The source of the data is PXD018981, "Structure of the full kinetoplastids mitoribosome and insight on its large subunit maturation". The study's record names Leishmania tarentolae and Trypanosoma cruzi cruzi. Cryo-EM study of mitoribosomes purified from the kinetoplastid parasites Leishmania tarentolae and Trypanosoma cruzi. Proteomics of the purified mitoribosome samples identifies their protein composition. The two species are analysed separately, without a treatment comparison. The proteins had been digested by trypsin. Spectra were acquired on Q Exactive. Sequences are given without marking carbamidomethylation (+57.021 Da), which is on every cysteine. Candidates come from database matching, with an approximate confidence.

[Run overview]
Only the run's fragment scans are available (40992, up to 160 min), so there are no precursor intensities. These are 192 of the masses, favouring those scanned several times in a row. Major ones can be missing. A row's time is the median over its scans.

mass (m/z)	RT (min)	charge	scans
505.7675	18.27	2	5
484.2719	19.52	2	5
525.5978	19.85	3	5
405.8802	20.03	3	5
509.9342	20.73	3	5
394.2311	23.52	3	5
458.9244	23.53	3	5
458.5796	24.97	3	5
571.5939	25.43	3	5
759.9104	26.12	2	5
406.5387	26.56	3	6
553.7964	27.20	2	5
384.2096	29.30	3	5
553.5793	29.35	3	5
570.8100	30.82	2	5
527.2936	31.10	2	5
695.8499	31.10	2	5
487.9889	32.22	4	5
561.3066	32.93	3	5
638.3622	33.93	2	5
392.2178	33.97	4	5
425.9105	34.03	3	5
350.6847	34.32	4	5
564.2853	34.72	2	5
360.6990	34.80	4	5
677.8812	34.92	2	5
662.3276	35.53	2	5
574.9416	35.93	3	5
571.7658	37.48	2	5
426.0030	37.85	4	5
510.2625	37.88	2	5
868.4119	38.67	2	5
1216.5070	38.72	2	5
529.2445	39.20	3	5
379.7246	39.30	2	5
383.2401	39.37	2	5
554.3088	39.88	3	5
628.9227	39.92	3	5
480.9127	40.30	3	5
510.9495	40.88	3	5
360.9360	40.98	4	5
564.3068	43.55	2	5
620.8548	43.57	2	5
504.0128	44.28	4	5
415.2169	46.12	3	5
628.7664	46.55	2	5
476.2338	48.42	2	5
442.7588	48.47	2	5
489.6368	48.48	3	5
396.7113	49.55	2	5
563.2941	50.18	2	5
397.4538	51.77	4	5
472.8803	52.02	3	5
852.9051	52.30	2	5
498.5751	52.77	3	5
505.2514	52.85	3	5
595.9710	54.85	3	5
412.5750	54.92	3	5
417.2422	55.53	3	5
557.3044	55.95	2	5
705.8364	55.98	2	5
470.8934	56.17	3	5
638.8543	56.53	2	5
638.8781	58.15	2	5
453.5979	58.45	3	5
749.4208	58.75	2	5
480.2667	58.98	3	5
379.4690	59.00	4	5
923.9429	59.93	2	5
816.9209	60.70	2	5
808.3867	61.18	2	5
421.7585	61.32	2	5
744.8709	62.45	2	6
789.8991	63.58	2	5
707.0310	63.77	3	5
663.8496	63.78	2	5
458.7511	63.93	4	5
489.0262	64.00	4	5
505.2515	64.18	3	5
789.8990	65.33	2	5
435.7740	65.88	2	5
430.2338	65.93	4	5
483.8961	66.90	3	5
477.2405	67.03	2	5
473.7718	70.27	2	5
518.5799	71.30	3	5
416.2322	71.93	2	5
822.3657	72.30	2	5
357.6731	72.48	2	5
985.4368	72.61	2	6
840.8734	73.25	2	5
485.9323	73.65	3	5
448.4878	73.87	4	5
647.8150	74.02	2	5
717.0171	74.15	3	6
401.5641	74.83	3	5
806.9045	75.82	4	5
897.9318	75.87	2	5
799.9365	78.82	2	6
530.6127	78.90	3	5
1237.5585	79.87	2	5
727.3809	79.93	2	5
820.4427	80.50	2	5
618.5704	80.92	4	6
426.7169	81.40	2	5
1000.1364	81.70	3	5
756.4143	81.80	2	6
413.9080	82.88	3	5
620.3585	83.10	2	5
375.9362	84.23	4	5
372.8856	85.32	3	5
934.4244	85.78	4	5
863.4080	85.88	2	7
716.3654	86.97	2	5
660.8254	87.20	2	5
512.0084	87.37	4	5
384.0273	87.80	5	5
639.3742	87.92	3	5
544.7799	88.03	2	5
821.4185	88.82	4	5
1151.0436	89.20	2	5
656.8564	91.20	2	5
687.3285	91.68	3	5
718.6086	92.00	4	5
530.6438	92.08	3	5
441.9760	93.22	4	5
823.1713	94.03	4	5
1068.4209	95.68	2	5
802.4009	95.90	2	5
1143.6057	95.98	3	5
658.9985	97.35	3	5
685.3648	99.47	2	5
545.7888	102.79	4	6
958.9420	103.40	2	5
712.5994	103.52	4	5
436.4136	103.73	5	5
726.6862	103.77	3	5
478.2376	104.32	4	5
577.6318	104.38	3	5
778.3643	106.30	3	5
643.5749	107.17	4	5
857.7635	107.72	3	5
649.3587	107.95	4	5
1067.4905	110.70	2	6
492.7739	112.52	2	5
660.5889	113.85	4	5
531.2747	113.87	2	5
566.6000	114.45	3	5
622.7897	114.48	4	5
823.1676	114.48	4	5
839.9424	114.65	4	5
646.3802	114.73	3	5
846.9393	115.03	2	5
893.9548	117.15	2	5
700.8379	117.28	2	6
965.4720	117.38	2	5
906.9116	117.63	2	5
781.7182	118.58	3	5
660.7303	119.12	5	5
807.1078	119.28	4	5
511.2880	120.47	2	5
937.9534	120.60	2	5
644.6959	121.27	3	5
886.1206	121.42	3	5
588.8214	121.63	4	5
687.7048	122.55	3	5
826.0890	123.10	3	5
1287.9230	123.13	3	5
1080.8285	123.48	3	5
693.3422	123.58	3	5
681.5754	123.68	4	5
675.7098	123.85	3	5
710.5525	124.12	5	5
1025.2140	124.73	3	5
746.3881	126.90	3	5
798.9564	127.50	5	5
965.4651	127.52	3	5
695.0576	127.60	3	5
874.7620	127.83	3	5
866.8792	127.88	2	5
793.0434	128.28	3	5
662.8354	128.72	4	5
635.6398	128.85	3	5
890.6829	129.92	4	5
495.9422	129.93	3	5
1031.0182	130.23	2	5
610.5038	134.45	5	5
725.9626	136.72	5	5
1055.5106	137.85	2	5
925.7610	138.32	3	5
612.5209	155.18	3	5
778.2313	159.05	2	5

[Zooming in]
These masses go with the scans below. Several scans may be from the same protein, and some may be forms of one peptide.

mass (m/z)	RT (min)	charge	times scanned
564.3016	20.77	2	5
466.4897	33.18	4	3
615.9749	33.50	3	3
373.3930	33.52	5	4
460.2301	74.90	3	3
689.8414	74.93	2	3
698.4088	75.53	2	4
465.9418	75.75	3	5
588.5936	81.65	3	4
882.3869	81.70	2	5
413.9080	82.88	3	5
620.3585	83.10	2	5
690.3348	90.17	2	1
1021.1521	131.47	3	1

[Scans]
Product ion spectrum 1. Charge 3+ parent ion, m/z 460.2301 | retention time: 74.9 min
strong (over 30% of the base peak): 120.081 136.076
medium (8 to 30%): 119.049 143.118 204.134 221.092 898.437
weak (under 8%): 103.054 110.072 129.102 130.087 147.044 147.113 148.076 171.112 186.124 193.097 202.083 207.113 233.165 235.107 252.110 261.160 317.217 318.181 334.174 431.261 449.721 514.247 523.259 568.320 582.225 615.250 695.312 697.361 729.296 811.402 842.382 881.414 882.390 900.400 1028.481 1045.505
Putative peptide: YGIFSNEHNIGK (confidence 99%)
Source protein: Uncharacterized protein (LtaPh_1612200, A0A640KCQ4)
Peak annotations: 110.072 [Imm-H], 120.081 [Imm-F], 129.102 [y1-H2O], 130.087 [y1-NH3], 136.076 [Imm-Y], 143.118 [GI-CO internal], 147.113 [y1], 171.112 [GI internal], 186.124 [y2-H2O], 193.097 [a2], 202.083 [SN internal], 204.134 [y2], 207.113 [FS-CO internal], 221.092 [b2], 233.165 [IF-CO internal], 235.107 [FS internal], 252.110 [HN internal], 261.160 [IF internal], 317.217 [y3], 318.181 [GIF internal], 334.174 [b3], 431.261 [y4], 449.721 [y8^2+], 514.247 [y9-H2O^2+], 523.259 [y9^2+], 568.320 [y5], 697.361 [y6], 811.402 [y7], 881.414 [y8-NH3], 898.437 [y8], 1028.481 [y9-NH3], 1045.505 [y9]

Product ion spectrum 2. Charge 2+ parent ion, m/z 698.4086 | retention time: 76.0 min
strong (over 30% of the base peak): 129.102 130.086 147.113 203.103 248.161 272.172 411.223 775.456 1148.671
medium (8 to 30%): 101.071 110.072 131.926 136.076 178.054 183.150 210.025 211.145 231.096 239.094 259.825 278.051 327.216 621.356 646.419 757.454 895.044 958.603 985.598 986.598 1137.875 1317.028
Putative peptide: RGLPHITPIYTK (confidence 90%)
Source protein: Uncharacterized protein (LtaPh_1612200, A0A640KCQ4)
Peak annotations: 110.072 [Imm-H], 129.102 [y1-H2O], 130.086 [y1-NH3], 136.076 [Imm-Y], 147.113 [y1], 183.150 [LP-CO internal], 211.145 [LP internal], 248.161 [y2], 327.216 [b3], 411.223 [y3], 621.356 [y5], 757.454 [b7-H2O], 775.456 [b7], 985.598 [b9], 986.598 [b9 13C], 1148.671 [b10]

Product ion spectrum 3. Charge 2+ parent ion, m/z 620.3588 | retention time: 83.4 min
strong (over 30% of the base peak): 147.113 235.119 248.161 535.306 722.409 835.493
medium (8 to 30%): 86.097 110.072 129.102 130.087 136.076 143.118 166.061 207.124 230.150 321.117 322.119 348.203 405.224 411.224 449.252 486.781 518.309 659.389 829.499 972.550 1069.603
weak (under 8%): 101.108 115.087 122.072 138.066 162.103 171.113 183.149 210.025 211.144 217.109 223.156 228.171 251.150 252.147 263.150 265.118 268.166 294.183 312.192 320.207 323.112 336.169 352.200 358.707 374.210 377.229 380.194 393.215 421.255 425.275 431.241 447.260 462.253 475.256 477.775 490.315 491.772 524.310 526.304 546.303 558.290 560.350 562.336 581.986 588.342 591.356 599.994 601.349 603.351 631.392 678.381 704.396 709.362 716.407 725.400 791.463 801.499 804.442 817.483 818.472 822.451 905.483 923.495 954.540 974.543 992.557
Compared with scan 2, this peptide measures about 156.10 Da lighter. The peaks in common include scan 2's y1, y2 and y3. Moved by the same mass: scan 2's b3 to 171.113 (b2 here), b9 to 829.499 (b8 here), b10 to 992.557 (b9 here).
Putative peptide: GLPHITPIYTK (confidence 99%)
Source protein: Uncharacterized protein (LtaPh_1612200, A0A640KCQ4)
Peak annotations: 86.097 [Imm-L/I], 101.108 [Imm-K], 110.072 [Imm-H], 129.102 [y1-H2O], 130.087 [y1-NH3], 136.076 [Imm-Y], 143.118 [a2], 147.113 [y1], 171.113 [b2], 183.149 [LP-CO internal], 207.124 [PH-CO internal], 211.144 [LP internal], 223.156 [HI-CO internal], 230.150 [y2-H2O], 235.119 [PH internal], 248.161 [y2], 251.150 [HI internal], 265.118 [YT internal], 268.166 [b3], 294.183 [ITP-H2O internal], 312.192 [ITP internal], 348.203 [LPH internal], 352.200 [HIT internal], 358.707 [b7^2+], 374.210 [PIY internal], 377.229 [a4], 393.215 [y3-H2O], 405.224 [b4], 411.224 [y3], 425.275 [ITPI internal], 449.252 [PHIT internal], 475.256 [TPIY internal], 477.775 [y8-H2O^2+], 486.781 [y8^2+], 490.315 [a5], 518.309 [b5], 524.310 [y4], 526.304 [y9-H2O^2+], 535.306 [y9^2+], 546.303 [PHITP internal], 601.349 [b6-H2O], 603.351 [y5-H2O], 659.389 [PHITPI internal], 704.396 [y6-H2O], 716.407 [b7], 722.409 [y6], 801.499 [a8], 817.483 [y7-H2O], 818.472 [y7-NH3], 829.499 [b8], 835.493 [y7], 954.540 [y8-H2O], 972.550 [y8], 974.543 [b9-H2O], 992.557 [b9], 1069.603 [y9]

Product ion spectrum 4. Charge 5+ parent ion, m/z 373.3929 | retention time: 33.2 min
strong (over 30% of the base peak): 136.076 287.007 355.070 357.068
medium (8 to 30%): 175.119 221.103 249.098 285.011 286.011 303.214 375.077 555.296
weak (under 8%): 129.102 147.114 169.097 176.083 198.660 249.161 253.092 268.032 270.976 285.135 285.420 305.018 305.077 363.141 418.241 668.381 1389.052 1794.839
Putative peptide: QHNEARQPAYIHDKR (confidence 90%)
Source protein: Uncharacterized protein (LtaPh_1612200, A0A640KCQ4)
Peak annotations: 136.076 [Imm-Y], 175.119 [y1], 249.098 [b2-NH3], 303.214 [y2], 363.141 [b3-NH3], 418.241 [y3], 555.296 [y4], 668.381 [y5]

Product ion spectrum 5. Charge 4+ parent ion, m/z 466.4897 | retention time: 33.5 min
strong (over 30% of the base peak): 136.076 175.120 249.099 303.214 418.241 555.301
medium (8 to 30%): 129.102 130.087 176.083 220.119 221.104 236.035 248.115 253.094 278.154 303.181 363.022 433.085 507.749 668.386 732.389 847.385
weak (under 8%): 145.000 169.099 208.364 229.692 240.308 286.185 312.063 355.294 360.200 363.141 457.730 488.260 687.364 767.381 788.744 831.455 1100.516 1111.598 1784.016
Same neutral mass as scan 4, at another charge and at about the same time. Shared peaks include scan 4's y1, y2, y3, y4 and y5.
Putative peptide: QHNEARQPAYIHDKR (confidence 90%)
Source protein: Uncharacterized protein (LtaPh_1612200, A0A640KCQ4)
Peak annotations: 136.076 [Imm-Y], 169.099 [PA internal], 175.120 [y1], 248.115 [b2-H2O], 249.099 [b2-NH3], 253.094 [HD internal], 278.154 [y4^2+], 286.185 [y2-NH3], 303.214 [y2], 363.141 [b3-NH3], 418.241 [y3], 507.749 [b9-H2O^2+], 555.301 [y4], 668.386 [y5], 831.455 [y6], 847.385 [b7-NH3]

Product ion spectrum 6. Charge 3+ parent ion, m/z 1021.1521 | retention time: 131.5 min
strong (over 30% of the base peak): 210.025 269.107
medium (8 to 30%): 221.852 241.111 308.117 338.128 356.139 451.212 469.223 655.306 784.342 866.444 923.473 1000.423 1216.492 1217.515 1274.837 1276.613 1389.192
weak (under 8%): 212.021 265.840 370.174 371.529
Putative peptide: HMSLWETDTDASTNRFFRPYVFGQR (confidence 90%)
Source protein: Uncharacterized protein (LtaPh_1612200, A0A640KCQ4)
Peak annotations: 241.111 [a2], 269.107 [b2], 338.128 [b3-H2O], 356.139 [b3], 451.212 [b4-H2O], 469.223 [b4], 655.306 [b5], 784.342 [b6], 866.444 [y7], 923.473 [y15^2+], 1000.423 [b8], 1216.492 [b10]

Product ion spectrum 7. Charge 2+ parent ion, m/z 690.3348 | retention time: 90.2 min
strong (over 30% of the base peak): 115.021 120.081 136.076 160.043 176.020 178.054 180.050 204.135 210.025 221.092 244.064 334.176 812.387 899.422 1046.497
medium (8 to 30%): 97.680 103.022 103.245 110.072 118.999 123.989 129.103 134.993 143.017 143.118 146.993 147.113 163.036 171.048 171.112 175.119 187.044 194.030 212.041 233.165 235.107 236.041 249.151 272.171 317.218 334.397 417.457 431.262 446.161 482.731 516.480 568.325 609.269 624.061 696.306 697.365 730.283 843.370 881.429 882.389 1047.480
Compared with scan 1, the neutral mass is about 0.99 Da heavier. The peaks in common include that scan's b2, b3, y1, y2, y3, y4, y5 and y6. Shifted by that mass: that scan's y7 to 812.387, y8 to 899.422, y9 to 1046.497.
Putative peptide: YGIFSN[Deamidated]EHNIGK (confidence 99%)
Source protein: Uncharacterized protein (LtaPh_1612200, A0A640KCQ4)
Peak annotations: 110.072 [Imm-H], 120.081 [Imm-F], 129.103 [y1-H2O], 136.076 [Imm-Y], 143.118 [GI-CO internal], 147.113 [y1], 171.112 [GI internal], 204.135 [y2], 221.092 [b2], 235.107 [FS internal], 317.218 [y3], 334.176 [b3], 431.262 [y4], 568.325 [y5], 697.365 [y6], 812.387 [y7], 882.389 [y8-NH3], 899.422 [y8], 1046.497 [y9]

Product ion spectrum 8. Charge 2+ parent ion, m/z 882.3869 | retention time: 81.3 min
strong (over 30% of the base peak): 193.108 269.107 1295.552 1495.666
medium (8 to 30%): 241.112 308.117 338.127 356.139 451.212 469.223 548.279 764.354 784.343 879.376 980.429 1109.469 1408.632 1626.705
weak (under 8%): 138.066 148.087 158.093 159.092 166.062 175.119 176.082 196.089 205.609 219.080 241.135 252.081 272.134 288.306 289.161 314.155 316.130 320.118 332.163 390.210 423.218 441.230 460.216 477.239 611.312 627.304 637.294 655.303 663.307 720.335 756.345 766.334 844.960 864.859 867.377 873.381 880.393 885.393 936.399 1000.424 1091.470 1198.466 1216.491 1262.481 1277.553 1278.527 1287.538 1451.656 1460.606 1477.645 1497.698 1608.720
Relative to scan 6, this peptide measures about 1297.68 Da lighter. The peaks in common include scan 6's b2, b3, b4, b5, b6, b8 and b10.
Putative peptide: HMSLWETDTDASTNR (confidence 99%)
Source protein: Uncharacterized protein (LtaPh_1612200, A0A640KCQ4)
Peak annotations: 158.093 [y1-NH3], 159.092 [Imm-W], 175.119 [y1], 219.080 [MS internal], 241.112 [a2], 269.107 [b2], 272.134 [y2-NH3], 289.161 [y2], 314.155 [MSL-H2O internal], 316.130 [WE internal], 332.163 [MSL internal], 338.127 [b3-H2O], 356.139 [b3], 390.210 [y3], 441.230 [a4], 451.212 [b4-H2O], 460.216 [y4-NH3], 469.223 [b4], 477.239 [y4], 548.279 [y5], 627.304 [a5], 637.294 [b5-H2O], 655.303 [b5], 663.307 [y6], 756.345 [a6], 764.354 [y7], 766.334 [b6-H2O], 784.343 [b6], 867.377 [b7-H2O], 873.381 [precursor-H2O^2+], 879.376 [y8], 885.393 [b7], 980.429 [y9], 1000.424 [b8], 1091.470 [y10-H2O], 1109.469 [y10], 1216.491 [b10], 1278.527 [y11-NH3], 1287.538 [b11], 1295.552 [y11], 1408.632 [y12], 1477.645 [y13-H2O], 1495.666 [y13], 1626.705 [y14]

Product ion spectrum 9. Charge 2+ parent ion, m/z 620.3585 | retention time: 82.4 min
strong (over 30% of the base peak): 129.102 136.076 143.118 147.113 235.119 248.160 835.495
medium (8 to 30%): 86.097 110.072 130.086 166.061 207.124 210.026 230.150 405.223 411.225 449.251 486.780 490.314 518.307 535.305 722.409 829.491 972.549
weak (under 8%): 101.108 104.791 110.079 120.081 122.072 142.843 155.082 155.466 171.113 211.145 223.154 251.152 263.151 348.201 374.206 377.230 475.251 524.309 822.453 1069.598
The same precursor as scan 3. The peaks in common include scan 3's y3, y4, y6, y7, y8, y8^2+, y9 and y9^2+.
Putative peptide: GLPHITPIYTK (confidence 99%)
Source protein: Uncharacterized protein (LtaPh_1612200, A0A640KCQ4)
Peak annotations: 86.097 [Imm-L/I], 101.108 [Imm-K], 110.072 [Imm-H], 129.102 [y1-H2O], 130.086 [y1-NH3], 136.076 [Imm-Y], 143.118 [a2], 147.113 [y1], 171.113 [b2], 207.124 [PH-CO internal], 211.145 [LP internal], 223.154 [HI-CO internal], 230.150 [y2-H2O], 235.119 [PH internal], 248.160 [y2], 251.152 [HI internal], 348.201 [LPH internal], 374.206 [PIY internal], 377.230 [a4], 405.223 [b4], 411.225 [y3], 449.251 [PHIT internal], 475.251 [TPIY internal], 486.780 [y8^2+], 490.314 [a5], 518.307 [b5], 524.309 [y4], 535.305 [y9^2+], 722.409 [y6], 829.491 [b8], 835.495 [y7], 972.549 [y8], 1069.598 [y9]

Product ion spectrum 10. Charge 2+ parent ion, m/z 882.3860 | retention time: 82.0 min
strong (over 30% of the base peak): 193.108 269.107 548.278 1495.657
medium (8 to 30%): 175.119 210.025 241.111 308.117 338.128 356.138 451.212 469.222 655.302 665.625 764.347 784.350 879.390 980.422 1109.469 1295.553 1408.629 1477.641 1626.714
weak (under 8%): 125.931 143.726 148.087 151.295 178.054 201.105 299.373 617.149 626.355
Same precursor as scan 8. The peaks in common include that scan's y7, y8, y9, y10, y11, y12, y13 and y14.
Putative peptide: HMSLWETDTDASTNR (confidence 99%)
Source protein: Uncharacterized protein (LtaPh_1612200, A0A640KCQ4)
Peak annotations: 175.119 [y1], 241.111 [a2], 269.107 [b2], 338.128 [b3-H2O], 356.138 [b3], 451.212 [b4-H2O], 469.222 [b4], 548.278 [y5], 655.302 [b5], 764.347 [y7], 784.350 [b6], 879.390 [y8], 980.422 [y9], 1109.469 [y10], 1295.553 [y11], 1408.629 [y12], 1477.641 [y13-H2O], 1495.657 [y13], 1626.714 [y14]

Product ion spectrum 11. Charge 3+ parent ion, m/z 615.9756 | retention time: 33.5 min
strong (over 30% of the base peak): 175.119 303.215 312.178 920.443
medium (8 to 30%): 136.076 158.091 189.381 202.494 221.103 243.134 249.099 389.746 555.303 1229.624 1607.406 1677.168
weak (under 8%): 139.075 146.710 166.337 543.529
Against scan 4, the neutral mass is about 17.02 Da lighter. Shared peaks include scan 4's y1, y2 and y4.
Putative peptide: [Gln->pyro-Glu]-QHNEARQPAYIHDKR (confidence 90%)
Source protein: Uncharacterized protein (LtaPh_1612200, A0A640KCQ4)
Peak annotations: 136.076 [Imm-Y], 158.091 [y1-NH3], 175.119 [y1], 221.103 [a2], 249.099 [b2], 303.215 [y2], 555.303 [y4]

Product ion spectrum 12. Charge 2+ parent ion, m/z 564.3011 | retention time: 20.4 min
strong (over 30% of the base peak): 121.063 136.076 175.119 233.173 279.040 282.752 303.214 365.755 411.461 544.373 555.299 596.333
Against scan 4, this peptide measures about 735.34 Da lighter. Recurring here: that scan's y1, y2 and y4.
Putative peptide: QPAYIHDKR (confidence 90%)
Source protein: Uncharacterized protein (LtaPh_1612200, A0A640KCQ4)
Peak annotations: 136.076 [Imm-Y], 175.119 [y1], 303.214 [y2], 555.299 [y4]

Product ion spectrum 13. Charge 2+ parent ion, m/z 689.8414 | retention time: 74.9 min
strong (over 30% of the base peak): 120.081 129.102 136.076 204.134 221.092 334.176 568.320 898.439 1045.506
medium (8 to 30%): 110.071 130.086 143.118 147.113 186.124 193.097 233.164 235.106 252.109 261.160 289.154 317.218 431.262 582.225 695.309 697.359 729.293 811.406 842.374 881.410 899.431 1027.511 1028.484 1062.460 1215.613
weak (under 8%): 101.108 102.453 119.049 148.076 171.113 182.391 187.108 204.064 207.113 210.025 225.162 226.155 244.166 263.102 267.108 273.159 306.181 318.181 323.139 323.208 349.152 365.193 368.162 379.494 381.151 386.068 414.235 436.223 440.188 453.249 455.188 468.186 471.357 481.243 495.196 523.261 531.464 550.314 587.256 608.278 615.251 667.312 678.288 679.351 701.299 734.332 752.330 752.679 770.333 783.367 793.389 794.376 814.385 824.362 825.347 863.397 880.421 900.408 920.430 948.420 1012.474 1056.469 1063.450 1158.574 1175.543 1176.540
Same neutral mass as scan 1, at another charge and at about the same time. The peaks in common include scan 1's y3, y4, y5, y6, y7, y8, y9 and y9^2+.
Putative peptide: YGIFSNEHNIGK (confidence 99%)
Source protein: Uncharacterized protein (LtaPh_1612200, A0A640KCQ4)
Peak annotations: 101.108 [Imm-K], 110.071 [Imm-H], 120.081 [Imm-F], 129.102 [y1-H2O], 130.086 [y1-NH3], 136.076 [Imm-Y], 143.118 [GI-CO internal], 147.113 [y1], 171.113 [GI internal], 186.124 [y2-H2O], 187.108 [y2-NH3], 193.097 [a2], 204.134 [y2], 207.113 [FS-CO internal], 221.092 [b2], 233.164 [IF-CO internal], 235.106 [FS internal], 252.109 [HN internal], 261.160 [IF internal], 267.108 [EH internal], 306.181 [a3], 317.218 [y3], 318.181 [GIF internal], 334.176 [b3], 349.152 [FSN internal], 365.193 [HNI internal], 381.151 [NEH internal], 414.235 [y4-NH3], 431.262 [y4], 453.249 [a4], 468.186 [SNEH internal], 481.243 [b4], 495.196 [NEHN internal], 523.261 [y9^2+], 568.320 [y5], 608.278 [b11-NH3^2+], 679.351 [y6-H2O], 697.359 [y6], 793.389 [y7-H2O], 794.376 [y7-NH3], 811.406 [y7], 880.421 [y8-H2O], 881.410 [y8-NH3], 898.439 [y8], 920.430 [a8], 948.420 [b8], 1028.484 [y9-NH3], 1045.506 [y9], 1062.460 [b9], 1175.543 [b10], 1176.540 [b10 13C], 1215.613 [y11]

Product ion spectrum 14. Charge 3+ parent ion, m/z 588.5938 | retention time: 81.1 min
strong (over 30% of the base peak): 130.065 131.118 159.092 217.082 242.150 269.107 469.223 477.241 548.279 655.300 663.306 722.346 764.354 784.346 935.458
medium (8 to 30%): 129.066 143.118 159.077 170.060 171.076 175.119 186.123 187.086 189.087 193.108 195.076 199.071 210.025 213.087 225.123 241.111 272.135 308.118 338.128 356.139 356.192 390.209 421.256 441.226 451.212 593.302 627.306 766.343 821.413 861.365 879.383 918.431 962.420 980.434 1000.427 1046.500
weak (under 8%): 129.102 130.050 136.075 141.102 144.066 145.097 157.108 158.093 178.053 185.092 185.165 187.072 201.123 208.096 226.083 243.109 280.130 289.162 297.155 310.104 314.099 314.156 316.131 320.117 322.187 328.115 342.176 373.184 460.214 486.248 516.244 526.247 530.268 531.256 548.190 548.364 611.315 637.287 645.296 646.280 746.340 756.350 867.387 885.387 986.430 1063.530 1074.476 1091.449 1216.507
The same neutral mass as scan 8, in a different charge state and at about the same time. Recurring here: that scan's y2, y3, y4, y5, y6, y7, y8 and y9.
Putative peptide: HMSLWETDTDASTNR (confidence 99%)
Source protein: Uncharacterized protein (LtaPh_1612200, A0A640KCQ4)
Peak annotations: 157.108 [y1-H2O], 158.093 [y1-NH3], 159.077 [AS internal], 159.092 [Imm-W], 171.076 [ST-H2O internal], 175.119 [y1], 187.072 [DA internal], 189.087 [ST internal], 199.071 [TD-H2O internal], 201.123 [SL internal], 217.082 [TD internal], 241.111 [a2], 269.107 [b2], 272.135 [y2-NH3], 289.162 [y2], 316.131 [WE internal], 338.128 [b3-H2O], 356.139 [b3], 373.184 [y3-NH3], 390.209 [y3], 441.226 [a4], 451.212 [b4-H2O], 460.214 [y4-NH3], 469.223 [b4], 477.241 [y4], 516.244 [SLWE internal], 530.268 [y5-H2O], 531.256 [y5-NH3], 548.279 [y5], 627.306 [a5], 637.287 [b5-H2O], 645.296 [y6-H2O], 646.280 [y6-NH3], 655.300 [b5], 663.306 [y6], 746.340 [y7-H2O], 756.350 [a6], 764.354 [y7], 784.346 [b6], 861.365 [y8-H2O], 867.387 [b7-H2O], 879.383 [y8], 885.387 [b7], 962.420 [y9-H2O], 980.434 [y9], 1000.427 [b8]

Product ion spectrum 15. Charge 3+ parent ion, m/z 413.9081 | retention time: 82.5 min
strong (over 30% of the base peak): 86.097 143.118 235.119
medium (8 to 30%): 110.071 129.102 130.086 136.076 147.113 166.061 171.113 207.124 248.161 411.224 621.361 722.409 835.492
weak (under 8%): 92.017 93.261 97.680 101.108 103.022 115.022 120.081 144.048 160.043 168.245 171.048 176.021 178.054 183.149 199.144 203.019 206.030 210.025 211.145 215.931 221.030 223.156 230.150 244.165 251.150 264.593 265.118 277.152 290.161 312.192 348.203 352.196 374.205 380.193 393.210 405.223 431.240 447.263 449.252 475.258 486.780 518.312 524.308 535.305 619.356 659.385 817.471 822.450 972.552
Same neutral mass as scan 9, in a different charge state and at about the same time. Shared peaks include that scan's y2, y3, y4, y6, y7, y8, y8^2+ and y9^2+.
Putative peptide: GLPHITPIYTK (confidence 99%)
Source protein: Uncharacterized protein (LtaPh_1612200, A0A640KCQ4)
Peak annotations: 86.097 [Imm-L/I], 101.108 [Imm-K], 110.071 [Imm-H], 129.102 [y1-H2O], 130.086 [y1-NH3], 136.076 [Imm-Y], 143.118 [a2], 147.113 [y1], 171.113 [b2], 183.149 [LP-CO internal], 207.124 [PH-CO internal], 211.145 [LP internal], 223.156 [HI-CO internal], 230.150 [y2-H2O], 235.119 [PH internal], 248.161 [y2], 251.150 [HI internal], 265.118 [YT internal], 277.152 [IY internal], 312.192 [ITP internal], 348.203 [LPH internal], 352.196 [HIT internal], 374.205 [PIY internal], 393.210 [y3-H2O], 405.223 [b4], 411.224 [y3], 449.252 [PHIT internal], 475.258 [TPIY internal], 486.780 [y8^2+], 518.312 [b5], 524.308 [y4], 535.305 [y9^2+], 619.356 [b6], 621.361 [y5], 659.385 [PHITPI internal], 722.409 [y6], 835.492 [y7], 972.552 [y8]

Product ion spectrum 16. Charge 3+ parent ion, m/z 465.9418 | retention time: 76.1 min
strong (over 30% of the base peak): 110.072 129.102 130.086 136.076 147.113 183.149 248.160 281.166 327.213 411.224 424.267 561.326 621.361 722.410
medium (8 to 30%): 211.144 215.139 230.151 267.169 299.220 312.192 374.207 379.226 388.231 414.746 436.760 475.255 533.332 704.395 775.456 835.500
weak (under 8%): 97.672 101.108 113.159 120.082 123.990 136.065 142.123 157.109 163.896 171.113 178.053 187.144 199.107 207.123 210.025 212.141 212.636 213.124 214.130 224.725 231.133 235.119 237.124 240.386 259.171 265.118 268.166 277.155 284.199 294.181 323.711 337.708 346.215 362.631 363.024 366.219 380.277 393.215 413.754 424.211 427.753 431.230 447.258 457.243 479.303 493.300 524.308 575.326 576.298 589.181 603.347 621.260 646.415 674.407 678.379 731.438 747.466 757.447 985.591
The same neutral mass as scan 2, at another charge and at about the same time. The peaks in common include scan 2's b3, b7, b9, y1, y2, y3 and y5.
Putative peptide: RGLPHITPIYTK (confidence 99%)
Source protein: Uncharacterized protein (LtaPh_1612200, A0A640KCQ4)
Peak annotations: 101.108 [Imm-K], 110.072 [Imm-H], 129.102 [y1-H2O], 130.086 [y1-NH3], 136.076 [Imm-Y], 147.113 [y1], 171.113 [GL internal], 183.149 [LP-CO internal], 187.144 [IT-CO internal], 199.107 [TP internal], 207.123 [PH-CO internal], 211.144 [LP internal], 212.636 [b4^2+], 214.130 [b2], 215.139 [IT internal], 230.151 [y2-H2O], 231.133 [y2-NH3], 235.119 [PH internal], 237.124 [YT-CO internal], 248.160 [y2], 265.118 [YT internal], 268.166 [GLP internal], 277.155 [IY internal], 281.166 [b5^2+], 294.181 [ITP-H2O internal], 299.220 [a3], 312.192 [ITP internal], 327.213 [b3], 337.708 [b6^2+], 374.207 [PIY internal], 379.226 [b7-H2O^2+], 388.231 [b7^2+], 393.215 [y3-H2O], 411.224 [y3], 424.267 [b4], 427.753 [b8-H2O^2+], 436.760 [b8^2+], 475.255 [TPIY internal], 493.300 [b9^2+], 524.308 [y4], 533.332 [a5], 561.326 [b5], 603.347 [y5-H2O], 621.361 [y5], 646.415 [a6], 674.407 [b6], 704.395 [y6-H2O], 722.410 [y6], 747.466 [a7], 757.447 [b7-H2O], 775.456 [b7], 835.500 [y7], 985.591 [b9]

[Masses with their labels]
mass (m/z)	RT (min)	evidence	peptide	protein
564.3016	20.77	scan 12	QPAYIHDKR	Uncharacterized protein (A0A640KCQ4)
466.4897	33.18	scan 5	QHNEARQPAYIHDKR	Uncharacterized protein (A0A640KCQ4)
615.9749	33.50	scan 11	[Gln->pyro-Glu]-QHNEARQPAYIHDKR	Uncharacterized protein (A0A640KCQ4)
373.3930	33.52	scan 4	QHNEARQPAYIHDKR	Uncharacterized protein (A0A640KCQ4)
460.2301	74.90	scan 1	YGIFSNEHNIGK	Uncharacterized protein (A0A640KCQ4)
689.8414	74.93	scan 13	YGIFSNEHNIGK	Uncharacterized protein (A0A640KCQ4)
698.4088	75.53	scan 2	RGLPHITPIYTK	Uncharacterized protein (A0A640KCQ4)
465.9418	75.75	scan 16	RGLPHITPIYTK	Uncharacterized protein (A0A640KCQ4)
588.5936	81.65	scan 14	HMSLWETDTDASTNR	Uncharacterized protein (A0A640KCQ4)
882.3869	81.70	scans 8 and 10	HMSLWETDTDASTNR	Uncharacterized protein (A0A640KCQ4)
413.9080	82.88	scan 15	GLPHITPIYTK	Uncharacterized protein (A0A640KCQ4)
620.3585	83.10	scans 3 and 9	GLPHITPIYTK	Uncharacterized protein (A0A640KCQ4)
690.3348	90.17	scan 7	YGIFSN[Deamidated]EHNIGK	Uncharacterized protein (A0A640KCQ4)
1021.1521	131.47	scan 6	HMSLWETDTDASTNRFFRPYVFGQR	Uncharacterized protein (A0A640KCQ4)

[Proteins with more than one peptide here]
- Scans 1, 2, 3, 4, 5, 6, 7, 8, 9, 10, 11, 12, 13, 14, 15 and 16: 7 peptides of Uncharacterized protein (LtaPh_1612200, A0A640KCQ4). These scans cover residues 67-93 and 96-132 of its 1813 residues.